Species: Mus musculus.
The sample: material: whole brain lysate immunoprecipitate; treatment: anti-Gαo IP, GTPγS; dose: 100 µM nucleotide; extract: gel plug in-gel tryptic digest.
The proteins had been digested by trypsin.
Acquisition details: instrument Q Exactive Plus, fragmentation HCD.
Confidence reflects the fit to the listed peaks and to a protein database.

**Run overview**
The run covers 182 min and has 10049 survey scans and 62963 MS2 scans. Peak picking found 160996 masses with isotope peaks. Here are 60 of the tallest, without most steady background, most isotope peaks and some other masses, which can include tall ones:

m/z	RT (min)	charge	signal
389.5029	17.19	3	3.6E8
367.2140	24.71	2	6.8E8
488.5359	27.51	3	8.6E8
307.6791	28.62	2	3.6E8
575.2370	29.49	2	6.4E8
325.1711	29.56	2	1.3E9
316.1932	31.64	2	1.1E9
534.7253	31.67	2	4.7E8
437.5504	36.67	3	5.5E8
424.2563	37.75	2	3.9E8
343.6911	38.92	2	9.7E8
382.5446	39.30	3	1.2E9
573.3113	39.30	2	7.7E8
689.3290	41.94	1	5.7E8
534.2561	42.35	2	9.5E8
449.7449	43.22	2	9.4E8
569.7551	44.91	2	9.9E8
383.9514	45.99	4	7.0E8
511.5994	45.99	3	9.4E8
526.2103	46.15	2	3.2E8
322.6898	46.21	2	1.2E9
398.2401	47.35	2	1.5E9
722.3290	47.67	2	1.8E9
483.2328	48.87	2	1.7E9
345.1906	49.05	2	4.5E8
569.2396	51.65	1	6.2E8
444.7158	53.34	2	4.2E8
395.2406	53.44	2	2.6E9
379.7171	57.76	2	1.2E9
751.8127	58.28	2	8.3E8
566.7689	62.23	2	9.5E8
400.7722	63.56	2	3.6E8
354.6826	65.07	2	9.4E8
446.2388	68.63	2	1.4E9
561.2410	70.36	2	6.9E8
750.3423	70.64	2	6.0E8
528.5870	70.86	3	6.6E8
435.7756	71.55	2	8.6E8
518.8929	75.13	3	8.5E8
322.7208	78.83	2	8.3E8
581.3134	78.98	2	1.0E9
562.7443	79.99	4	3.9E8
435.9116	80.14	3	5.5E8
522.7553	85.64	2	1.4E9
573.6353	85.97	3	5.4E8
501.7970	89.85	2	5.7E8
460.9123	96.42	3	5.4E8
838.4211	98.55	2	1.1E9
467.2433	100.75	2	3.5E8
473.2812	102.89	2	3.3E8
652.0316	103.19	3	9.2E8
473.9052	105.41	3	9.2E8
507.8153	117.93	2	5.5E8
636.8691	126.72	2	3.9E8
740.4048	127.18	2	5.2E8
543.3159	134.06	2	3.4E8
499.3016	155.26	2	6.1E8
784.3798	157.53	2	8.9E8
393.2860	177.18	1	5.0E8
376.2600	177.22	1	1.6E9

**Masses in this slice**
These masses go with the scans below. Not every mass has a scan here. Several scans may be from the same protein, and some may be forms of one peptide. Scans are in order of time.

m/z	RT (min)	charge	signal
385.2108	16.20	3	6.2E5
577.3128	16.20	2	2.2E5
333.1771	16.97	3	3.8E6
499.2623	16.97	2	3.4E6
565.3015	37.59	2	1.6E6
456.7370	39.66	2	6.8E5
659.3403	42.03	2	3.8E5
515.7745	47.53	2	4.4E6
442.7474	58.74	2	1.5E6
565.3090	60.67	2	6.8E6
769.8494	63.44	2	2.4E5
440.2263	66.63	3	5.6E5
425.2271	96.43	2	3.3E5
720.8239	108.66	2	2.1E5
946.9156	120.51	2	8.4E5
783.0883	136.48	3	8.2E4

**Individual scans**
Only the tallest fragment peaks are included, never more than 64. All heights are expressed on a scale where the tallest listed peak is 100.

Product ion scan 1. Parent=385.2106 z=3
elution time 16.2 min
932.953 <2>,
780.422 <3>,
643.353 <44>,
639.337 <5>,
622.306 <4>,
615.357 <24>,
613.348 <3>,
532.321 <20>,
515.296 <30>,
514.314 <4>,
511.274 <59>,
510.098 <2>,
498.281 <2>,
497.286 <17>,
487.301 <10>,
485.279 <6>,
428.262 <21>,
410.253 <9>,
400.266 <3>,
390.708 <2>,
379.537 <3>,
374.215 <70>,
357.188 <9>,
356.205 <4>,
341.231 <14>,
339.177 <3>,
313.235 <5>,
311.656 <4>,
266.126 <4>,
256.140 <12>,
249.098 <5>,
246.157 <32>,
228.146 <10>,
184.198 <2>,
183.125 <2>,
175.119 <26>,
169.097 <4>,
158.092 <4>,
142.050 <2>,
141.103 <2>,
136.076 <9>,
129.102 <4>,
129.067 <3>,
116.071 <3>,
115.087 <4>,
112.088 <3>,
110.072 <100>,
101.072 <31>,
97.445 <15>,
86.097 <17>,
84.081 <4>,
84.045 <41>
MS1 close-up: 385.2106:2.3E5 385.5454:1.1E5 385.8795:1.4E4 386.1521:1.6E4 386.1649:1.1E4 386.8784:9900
Call: RALSSQHQAR (99%)
Protein: Endoplasmic reticulum chaperone BiP (Hspa5, P20029)
Fragment assignments: {"imm. H": 110.072, "y3": 374.215, "y4": 511.274, "b6": 643.353, "imm. Q-NH3": 84.045, "y2": 246.157, "imm. Q": 101.072, "b5": 515.296, "y1": 175.119, "a6": 615.357, "b4": 428.262, "imm. L/I": 86.097, "b5-H2O": 497.286, "b3": 341.231, "y4^2+": 256.140, "a5": 487.301, "b2": 228.146, "y3-NH3": 357.188, "b4-H2O": 410.253, "y5": 639.337, "a3": 313.235, "y1-NH3": 158.092, "y5-NH3": 622.306, "int(QH)": 266.126, "y3-H2O": 356.205, "y5-NH3^2+": 311.656, "a4": 400.266, "imm. R-NH3": 112.088, "prec-NH3^3+": 379.537, "b7^2+": 390.708}

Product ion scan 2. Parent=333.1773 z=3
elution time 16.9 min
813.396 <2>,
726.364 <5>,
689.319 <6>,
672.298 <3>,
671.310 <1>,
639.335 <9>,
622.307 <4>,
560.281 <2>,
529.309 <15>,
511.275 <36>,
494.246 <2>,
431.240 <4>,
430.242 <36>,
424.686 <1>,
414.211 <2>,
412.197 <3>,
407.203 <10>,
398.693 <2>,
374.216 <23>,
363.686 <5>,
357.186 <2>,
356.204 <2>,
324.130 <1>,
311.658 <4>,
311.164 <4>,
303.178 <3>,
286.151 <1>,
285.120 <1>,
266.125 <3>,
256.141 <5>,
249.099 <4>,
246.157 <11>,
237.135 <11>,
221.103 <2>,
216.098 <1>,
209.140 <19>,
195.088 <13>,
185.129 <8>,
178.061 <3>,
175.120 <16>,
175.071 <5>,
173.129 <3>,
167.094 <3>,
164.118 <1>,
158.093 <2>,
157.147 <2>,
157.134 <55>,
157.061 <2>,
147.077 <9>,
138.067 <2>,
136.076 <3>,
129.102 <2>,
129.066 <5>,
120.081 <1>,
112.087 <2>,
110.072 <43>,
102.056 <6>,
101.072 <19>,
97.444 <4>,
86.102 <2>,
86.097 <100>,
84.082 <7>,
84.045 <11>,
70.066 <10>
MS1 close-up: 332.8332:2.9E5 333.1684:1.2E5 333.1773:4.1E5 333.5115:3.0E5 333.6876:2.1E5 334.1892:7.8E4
Relative to scan 1, this peptide measures about 156.10 Da lighter. Recurring here: that scan's y1, y2, y3, y4, y4^2+ and y5. Shifted by that mass: scan 1's b3 to 185.129 (b2 here).
Call: ALSSQHQAR (99%)
Protein: Endoplasmic reticulum chaperone BiP (Hspa5, P20029)
Fragment assignments: {"imm. L/I": 86.097, "a2": 157.134, "imm. H": 110.072, "y4": 511.275, "y3": 374.216, "imm. Q": 101.072, "y1": 175.120, "imm. Q-NH3": 84.045, "y2": 246.157, "y7^2+": 407.203, "int(SS-CO)": 147.077, "y5": 639.335, "b2": 185.129, "y6": 726.364, "y4^2+": 256.141, "y6^2+": 363.686, "int(SS)": 175.071, "y5-NH3": 622.307, "y5-NH3^2+": 311.658, "int(QH)": 266.125, "y3-NH3": 357.186, "int(SS-H2O)": 157.061, "imm. R-NH3": 112.087, "y1-NH3": 158.093, "y4-NH3": 494.246, "y3-H2O": 356.204, "y7": 813.396, "y7-NH3^2+": 398.693, "int(SQ)": 216.098}

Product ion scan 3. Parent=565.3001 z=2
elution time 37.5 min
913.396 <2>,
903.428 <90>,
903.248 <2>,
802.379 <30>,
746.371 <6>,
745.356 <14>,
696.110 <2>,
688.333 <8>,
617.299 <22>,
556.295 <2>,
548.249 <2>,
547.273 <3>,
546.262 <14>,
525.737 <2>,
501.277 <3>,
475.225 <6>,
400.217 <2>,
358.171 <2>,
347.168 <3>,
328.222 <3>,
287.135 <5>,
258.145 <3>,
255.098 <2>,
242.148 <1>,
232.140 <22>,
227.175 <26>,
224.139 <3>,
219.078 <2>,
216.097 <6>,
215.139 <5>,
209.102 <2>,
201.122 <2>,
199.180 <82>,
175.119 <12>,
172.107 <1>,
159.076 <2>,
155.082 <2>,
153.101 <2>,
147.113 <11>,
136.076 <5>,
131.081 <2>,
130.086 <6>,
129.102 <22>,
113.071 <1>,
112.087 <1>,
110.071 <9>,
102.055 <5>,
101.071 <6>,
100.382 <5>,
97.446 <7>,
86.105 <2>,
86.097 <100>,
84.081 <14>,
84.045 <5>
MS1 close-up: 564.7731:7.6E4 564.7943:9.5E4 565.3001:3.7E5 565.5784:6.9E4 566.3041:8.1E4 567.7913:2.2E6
Call: IITGGAAAQDGR (99%)
Protein: Disks large homolog 1 (Dlg1, Q811D0)
Fragment assignments: {"imm. L/I": 86.097, "y10": 903.428, "a2": 199.180, "y9": 802.379, "b2": 227.175, "y6": 617.299, "y2": 232.140, "y8": 745.356, "y5": 546.262, "y1": 175.119, "y7": 688.333, "int(TGG)": 216.097, "y4": 475.225, "imm. Q": 101.071, "imm. Q-NH3": 84.045, "int(IT)": 215.139, "int(TGGA)": 287.135, "y3": 347.168, "b3": 328.222, "int(TG-CO)": 131.081, "int(TG)": 159.076, "prec-H2O^2+": 556.295, "imm. R-NH3": 112.087}

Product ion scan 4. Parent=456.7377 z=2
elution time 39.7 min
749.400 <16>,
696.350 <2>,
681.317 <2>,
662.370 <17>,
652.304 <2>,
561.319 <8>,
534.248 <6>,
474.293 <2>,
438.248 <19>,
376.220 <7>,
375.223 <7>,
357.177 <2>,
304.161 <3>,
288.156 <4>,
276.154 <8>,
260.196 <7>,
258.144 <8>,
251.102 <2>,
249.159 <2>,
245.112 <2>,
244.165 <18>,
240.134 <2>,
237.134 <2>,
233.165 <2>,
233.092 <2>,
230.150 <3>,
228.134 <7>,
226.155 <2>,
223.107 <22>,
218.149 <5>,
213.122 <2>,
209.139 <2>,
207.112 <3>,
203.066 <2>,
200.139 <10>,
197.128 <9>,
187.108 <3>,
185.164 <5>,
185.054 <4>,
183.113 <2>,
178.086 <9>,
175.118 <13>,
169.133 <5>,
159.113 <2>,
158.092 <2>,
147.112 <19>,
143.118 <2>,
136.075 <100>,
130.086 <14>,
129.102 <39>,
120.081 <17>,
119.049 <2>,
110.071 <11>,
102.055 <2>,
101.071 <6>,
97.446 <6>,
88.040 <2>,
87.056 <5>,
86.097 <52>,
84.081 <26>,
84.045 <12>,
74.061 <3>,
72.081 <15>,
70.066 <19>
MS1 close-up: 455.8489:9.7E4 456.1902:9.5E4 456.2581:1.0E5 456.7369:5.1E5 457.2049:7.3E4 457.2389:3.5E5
Call: YSTSVVEK (99%)
Protein: Rab11 family-interacting protein 5 (Rab11fip5, Q8R361)
Fragment assignments: {"imm. Y": 136.075, "y1-H2O": 129.102, "imm. K-NH3": 84.081, "a2": 223.107, "y1": 147.112, "y6": 662.370, "y7": 749.400, "imm. V": 72.081, "y1-NH3": 130.086, "imm. E-H2O": 84.045, "y5": 561.319, "y2": 276.154, "y2-H2O": 258.144, "y3": 375.223, "int(TSV)": 288.156, "imm. T": 74.061, "b2": 251.102, "y4": 474.293, "imm. E": 102.055, "b2-H2O": 233.092}

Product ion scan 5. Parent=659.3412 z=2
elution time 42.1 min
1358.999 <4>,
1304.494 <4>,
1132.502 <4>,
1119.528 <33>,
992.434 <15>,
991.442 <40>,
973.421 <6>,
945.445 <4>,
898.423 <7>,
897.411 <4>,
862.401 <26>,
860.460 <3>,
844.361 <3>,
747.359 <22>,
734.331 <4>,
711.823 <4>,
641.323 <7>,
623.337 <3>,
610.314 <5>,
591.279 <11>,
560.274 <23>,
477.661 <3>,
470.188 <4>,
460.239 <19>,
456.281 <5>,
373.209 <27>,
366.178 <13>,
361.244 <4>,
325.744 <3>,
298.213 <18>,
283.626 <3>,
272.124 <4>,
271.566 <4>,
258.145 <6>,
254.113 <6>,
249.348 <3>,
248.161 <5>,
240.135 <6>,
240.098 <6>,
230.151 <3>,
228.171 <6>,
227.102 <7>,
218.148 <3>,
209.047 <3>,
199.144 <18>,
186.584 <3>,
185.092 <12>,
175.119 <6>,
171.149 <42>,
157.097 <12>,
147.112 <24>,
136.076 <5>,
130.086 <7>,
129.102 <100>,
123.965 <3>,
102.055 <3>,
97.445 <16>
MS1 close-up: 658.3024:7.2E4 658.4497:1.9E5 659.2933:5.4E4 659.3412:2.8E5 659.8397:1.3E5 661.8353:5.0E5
Call: VVKEDGVMSPEK (99%)
Protein: Reticulon-4 (Rtn4, Q99P72)
Fragment assignments: {"y1-H2O": 129.102, "a2": 171.149, "y9": 991.442, "y10": 1119.528, "y3": 373.209, "y8": 862.401, "y1": 147.112, "y10^2+": 560.274, "y7": 747.359, "y4": 460.239, "b2": 199.144, "int(SP)": 185.092, "int(GV)": 157.097, "y5": 591.279, "y1-NH3": 130.086, "int(PE)": 227.102, "y9-H2O": 973.421, "int(VK)": 228.171, "y2-H2O": 258.145, "b4": 456.281, "b6-H2O": 610.314, "int(DGV)": 272.124, "imm. E": 102.055}

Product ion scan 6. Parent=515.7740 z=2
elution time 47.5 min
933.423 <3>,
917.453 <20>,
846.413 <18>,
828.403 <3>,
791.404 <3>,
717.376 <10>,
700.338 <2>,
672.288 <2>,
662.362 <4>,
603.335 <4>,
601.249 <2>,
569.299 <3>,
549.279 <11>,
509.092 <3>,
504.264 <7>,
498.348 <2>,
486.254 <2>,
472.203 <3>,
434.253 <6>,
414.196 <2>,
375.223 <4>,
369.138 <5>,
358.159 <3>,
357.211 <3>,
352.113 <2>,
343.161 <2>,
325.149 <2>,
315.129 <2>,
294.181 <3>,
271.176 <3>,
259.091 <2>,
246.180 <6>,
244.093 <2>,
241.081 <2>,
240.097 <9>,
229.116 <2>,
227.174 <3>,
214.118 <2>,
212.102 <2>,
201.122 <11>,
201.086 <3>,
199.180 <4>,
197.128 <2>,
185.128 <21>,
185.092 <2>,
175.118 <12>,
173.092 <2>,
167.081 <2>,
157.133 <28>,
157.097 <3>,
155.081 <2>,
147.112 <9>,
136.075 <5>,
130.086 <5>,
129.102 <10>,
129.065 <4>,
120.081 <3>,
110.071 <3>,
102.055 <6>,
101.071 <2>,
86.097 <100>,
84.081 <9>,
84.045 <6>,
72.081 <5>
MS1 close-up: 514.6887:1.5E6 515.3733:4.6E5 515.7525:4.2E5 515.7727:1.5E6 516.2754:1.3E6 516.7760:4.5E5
Call: IAENVEEVK (99%)
Protein: Syntaxin-1A (Stx1a, O35526)
Fragment assignments: {"imm. L/I": 86.097, "a2": 157.133, "b2": 185.128, "y8": 917.453, "y7": 846.413, "int(VE-CO)": 201.122, "y6": 717.376, "y1-H2O": 129.102, "imm. K-NH3": 84.081, "y1": 147.112, "y4": 504.264, "imm. E-H2O": 84.045, "y2": 246.180, "imm. E": 102.055, "imm. V": 72.081, "y1-NH3": 130.086, "y5": 603.335, "y3": 375.223, "y3-H2O": 357.211, "y7-H2O": 828.403, "int(ENVE)": 472.203, "int(VEE)": 358.159, "int(AE)": 201.086, "int(ENV)": 343.161, "int(AE-CO)": 173.092, "int(VE)": 229.116, "int(EE)": 259.091, "int(ENV-H2O)": 325.149, "y4-H2O": 486.254, "int(AEN)": 315.129, "int(EN)": 244.093, "int(EE-H2O)": 241.081, "int(AENV)": 414.196, "int(NV)": 214.118}

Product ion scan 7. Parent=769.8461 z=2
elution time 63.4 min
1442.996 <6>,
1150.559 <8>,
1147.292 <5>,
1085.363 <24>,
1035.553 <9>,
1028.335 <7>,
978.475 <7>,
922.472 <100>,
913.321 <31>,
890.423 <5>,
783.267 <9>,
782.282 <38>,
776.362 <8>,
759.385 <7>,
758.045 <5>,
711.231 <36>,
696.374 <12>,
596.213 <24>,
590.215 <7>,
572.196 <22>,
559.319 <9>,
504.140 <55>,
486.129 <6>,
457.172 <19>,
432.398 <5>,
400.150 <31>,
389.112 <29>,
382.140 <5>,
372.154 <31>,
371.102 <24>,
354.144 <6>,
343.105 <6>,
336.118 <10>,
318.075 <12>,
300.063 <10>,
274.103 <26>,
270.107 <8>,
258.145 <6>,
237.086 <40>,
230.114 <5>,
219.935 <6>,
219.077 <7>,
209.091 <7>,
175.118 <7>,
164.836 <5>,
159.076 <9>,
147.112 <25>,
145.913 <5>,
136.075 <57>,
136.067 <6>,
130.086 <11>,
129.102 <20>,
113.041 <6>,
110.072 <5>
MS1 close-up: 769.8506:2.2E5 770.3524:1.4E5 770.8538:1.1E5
Call: C(pyrocam)SSADLPEHQGNLK (70%)
Protein: Disabled homolog 2-interacting protein (Dab2ip, Q3UHC7), if the peptide is right
Fragment assignments: {"y8": 922.472, "b5": 504.140, "b4": 389.112, "int(SAD)": 274.103, "y1": 147.112, "b4-H2O": 371.102, "y1-H2O": 129.102, "b3": 318.075, "y6": 696.374, "y1-NH3": 130.086, "b3-H2O": 300.063, "y9": 1035.553, "y5": 559.319, "b5-H2O": 486.129, "imm. H": 110.072}

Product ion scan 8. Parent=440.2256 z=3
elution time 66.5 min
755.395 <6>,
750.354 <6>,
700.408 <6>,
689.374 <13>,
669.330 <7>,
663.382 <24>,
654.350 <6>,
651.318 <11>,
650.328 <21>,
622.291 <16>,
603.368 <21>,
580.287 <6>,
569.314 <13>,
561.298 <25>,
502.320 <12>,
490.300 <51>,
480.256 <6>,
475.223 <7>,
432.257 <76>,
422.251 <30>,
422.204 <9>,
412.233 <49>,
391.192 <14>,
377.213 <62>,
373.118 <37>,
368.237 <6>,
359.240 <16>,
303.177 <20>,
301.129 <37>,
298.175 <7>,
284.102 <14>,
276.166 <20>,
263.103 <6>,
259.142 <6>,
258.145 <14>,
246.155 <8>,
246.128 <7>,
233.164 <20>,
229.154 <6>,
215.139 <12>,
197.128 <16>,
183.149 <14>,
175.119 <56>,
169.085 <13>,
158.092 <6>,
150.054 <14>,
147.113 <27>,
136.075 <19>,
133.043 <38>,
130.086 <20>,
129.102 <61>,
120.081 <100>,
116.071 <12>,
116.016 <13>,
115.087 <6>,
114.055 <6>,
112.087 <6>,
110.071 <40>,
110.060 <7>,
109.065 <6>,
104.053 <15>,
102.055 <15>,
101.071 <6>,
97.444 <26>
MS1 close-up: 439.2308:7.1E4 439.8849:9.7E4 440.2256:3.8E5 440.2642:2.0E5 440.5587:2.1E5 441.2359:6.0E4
Call: YHPLSAC(cam)LTTR (99%)
Protein: MMS19 nucleotide excision repair protein homolog (Mms19, Q9D071)
Fragment assignments: {"y3": 377.213, "y1": 175.119, "y4": 490.300, "imm. H": 110.071, "imm. C(cam)": 133.043, "b2": 301.129, "y5": 650.328, "y2": 276.166, "imm. Y": 136.075, "b6-H2O": 651.318, "int(PLS)": 298.175, "b6": 669.330, "y1-NH3": 158.092, "b5-H2O": 580.287, "y2-NH3": 259.142, "imm. R-NH3": 112.087}

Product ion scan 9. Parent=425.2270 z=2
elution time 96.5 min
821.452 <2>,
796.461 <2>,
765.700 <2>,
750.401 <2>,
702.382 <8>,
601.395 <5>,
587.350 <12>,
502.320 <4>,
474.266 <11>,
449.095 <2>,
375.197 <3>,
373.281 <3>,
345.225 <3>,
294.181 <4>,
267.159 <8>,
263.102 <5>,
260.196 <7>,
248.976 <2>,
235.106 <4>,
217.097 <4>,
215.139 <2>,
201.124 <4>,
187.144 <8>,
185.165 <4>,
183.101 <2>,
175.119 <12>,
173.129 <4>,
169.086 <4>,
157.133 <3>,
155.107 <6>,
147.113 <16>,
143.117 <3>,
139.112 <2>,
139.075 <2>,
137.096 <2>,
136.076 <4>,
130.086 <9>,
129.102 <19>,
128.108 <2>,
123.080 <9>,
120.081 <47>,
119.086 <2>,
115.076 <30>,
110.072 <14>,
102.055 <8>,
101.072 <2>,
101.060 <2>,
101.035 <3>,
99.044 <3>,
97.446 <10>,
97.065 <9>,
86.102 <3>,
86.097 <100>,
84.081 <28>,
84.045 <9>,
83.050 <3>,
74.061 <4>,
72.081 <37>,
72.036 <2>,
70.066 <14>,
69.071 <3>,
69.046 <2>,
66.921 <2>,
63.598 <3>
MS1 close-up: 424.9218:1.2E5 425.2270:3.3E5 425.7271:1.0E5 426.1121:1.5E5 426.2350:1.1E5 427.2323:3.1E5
Call: FDIELGR (90%)
Protein: Serine/threonine-protein kinase WNK2 (Wnk2, Q3UH66) (or a close relative)
Fragment assignments: {"imm. L/I": 86.097, "imm. F": 120.081, "y1": 175.119, "y5": 587.350, "y4": 474.266, "imm. E-H2O": 84.045, "y6": 702.382, "imm. E": 102.055, "b2": 263.102, "a2": 235.106, "y5^2+": 294.181, "y3": 345.225}

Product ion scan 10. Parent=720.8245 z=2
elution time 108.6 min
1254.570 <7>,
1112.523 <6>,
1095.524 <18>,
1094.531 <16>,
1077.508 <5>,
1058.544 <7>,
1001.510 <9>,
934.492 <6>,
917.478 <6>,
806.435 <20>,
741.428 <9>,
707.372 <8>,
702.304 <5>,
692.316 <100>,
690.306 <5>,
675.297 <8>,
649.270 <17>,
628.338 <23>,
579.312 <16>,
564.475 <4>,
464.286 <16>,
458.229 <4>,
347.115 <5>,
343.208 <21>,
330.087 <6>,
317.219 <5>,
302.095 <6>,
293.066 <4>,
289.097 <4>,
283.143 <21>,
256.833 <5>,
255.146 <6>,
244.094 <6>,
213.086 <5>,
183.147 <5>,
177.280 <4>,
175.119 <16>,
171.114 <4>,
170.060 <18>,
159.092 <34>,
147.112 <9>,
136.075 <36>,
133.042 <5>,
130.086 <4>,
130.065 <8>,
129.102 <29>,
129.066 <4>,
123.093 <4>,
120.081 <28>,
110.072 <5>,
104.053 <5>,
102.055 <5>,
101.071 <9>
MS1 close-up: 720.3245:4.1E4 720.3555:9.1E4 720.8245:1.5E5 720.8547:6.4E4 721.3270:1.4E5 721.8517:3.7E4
Call: WC(cam)C(cam)QVQDFGLK (99%)
Protein: F-box/LRR-repeat protein 16 (Fbxl16, A2RT62)
Fragment assignments: {"imm. W": 159.092, "y1-H2O": 129.102, "imm. F": 120.081, "y7": 806.435, "y5": 579.312, "y9": 1094.531, "y4": 464.286, "y1": 147.112, "imm. Q": 101.071, "y6": 707.372, "y10": 1254.570, "y8": 934.492, "y8-NH3": 917.478, "y3": 317.219, "y9-NH3": 1077.508, "imm. C(cam)": 133.042, "b2": 347.115, "y1-NH3": 130.086}

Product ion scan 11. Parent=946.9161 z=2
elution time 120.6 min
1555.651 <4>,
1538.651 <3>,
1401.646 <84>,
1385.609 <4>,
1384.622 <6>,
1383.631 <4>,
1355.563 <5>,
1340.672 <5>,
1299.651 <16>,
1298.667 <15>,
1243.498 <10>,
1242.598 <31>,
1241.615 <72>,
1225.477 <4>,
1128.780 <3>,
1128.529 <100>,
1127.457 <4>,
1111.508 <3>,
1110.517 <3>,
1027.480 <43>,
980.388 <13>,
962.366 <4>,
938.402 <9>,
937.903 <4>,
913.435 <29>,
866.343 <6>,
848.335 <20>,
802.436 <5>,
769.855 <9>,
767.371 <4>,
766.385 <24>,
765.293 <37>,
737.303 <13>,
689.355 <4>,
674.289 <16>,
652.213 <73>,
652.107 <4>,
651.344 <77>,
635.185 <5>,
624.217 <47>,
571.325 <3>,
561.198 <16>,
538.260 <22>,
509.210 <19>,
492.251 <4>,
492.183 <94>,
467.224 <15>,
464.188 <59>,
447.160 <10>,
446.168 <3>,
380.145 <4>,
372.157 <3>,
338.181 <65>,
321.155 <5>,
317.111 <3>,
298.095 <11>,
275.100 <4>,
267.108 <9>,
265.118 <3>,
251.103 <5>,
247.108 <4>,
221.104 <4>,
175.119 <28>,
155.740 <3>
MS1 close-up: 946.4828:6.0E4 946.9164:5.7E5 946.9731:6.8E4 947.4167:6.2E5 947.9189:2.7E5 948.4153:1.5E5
Call: (pyro)-QNEHC(cam)LTNFDLAEYR (99%)
Protein: Unconventional myosin-Va (Myo5a, Q99104)
Fragment assignments: {"y9": 1128.529, "b4": 492.183, "y11": 1401.646, "y5": 651.344, "b5": 652.213, "y10": 1241.615, "y2": 338.181, "a4": 464.188, "a5": 624.217, "y8": 1027.480, "b6": 765.293, "y7": 913.435, "y1": 175.119, "y4": 538.260, "b7-H2O": 848.335, "y3": 467.224, "b8": 980.388, "a6": 737.303, "int(HC(cam))": 298.095, "y12^2+": 769.855, "int(EH)": 267.108, "prec-NH3^2+": 938.402, "b7": 866.343, "y11-NH3": 1384.622, "b11": 1355.563, "b5-NH3": 635.185, "y2-NH3": 321.155, "prec-H2O^2+": 937.903, "b9": 1127.457, "y11-H2O": 1383.631, "b13": 1555.651, "y9-NH3": 1111.508, "y9-H2O": 1110.517}

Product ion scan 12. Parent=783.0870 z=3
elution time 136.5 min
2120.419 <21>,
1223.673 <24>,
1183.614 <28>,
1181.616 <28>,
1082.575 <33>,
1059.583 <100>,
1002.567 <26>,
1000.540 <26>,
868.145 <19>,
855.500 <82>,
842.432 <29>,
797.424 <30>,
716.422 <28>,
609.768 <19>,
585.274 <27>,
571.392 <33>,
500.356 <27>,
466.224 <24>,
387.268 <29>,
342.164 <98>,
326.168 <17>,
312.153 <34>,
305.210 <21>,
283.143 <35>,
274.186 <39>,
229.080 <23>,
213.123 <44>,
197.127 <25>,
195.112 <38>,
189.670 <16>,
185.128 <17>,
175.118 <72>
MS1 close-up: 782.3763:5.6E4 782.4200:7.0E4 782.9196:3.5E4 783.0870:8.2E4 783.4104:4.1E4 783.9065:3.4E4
Call: unidentified

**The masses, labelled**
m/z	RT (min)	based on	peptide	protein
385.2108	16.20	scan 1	RALSSQHQAR	Hspa5
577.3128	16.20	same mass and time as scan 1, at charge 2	RALSSQHQAR	Hspa5
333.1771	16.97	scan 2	ALSSQHQAR	Hspa5
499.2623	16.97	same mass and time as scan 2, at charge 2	ALSSQHQAR	Hspa5
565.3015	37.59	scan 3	IITGGAAAQDGR	Dlg1
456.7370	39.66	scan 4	YSTSVVEK	Rab11fip5
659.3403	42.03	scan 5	VVKEDGVMSPEK	Rtn4
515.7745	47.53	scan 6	IAENVEEVK	Stx1a
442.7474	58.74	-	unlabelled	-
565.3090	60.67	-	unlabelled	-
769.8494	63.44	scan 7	C(pyrocam)SSADLPEHQGNLK (uncertain)	Dab2ip, if the peptide is right
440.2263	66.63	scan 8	YHPLSAC(cam)LTTR	Mms19
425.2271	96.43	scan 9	FDIELGR	Wnk2 (or a close relative)
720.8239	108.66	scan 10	WC(cam)C(cam)QVQDFGLK	Fbxl16
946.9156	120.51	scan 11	(pyro)-QNEHC(cam)LTNFDLAEYR	Myo5a
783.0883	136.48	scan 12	unlabelled	-

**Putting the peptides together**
- Scans 1 and 2: 2 peptides of Endoplasmic reticulum chaperone BiP (Hspa5, P20029). These scans cover residues 298-307 of its 655 residues.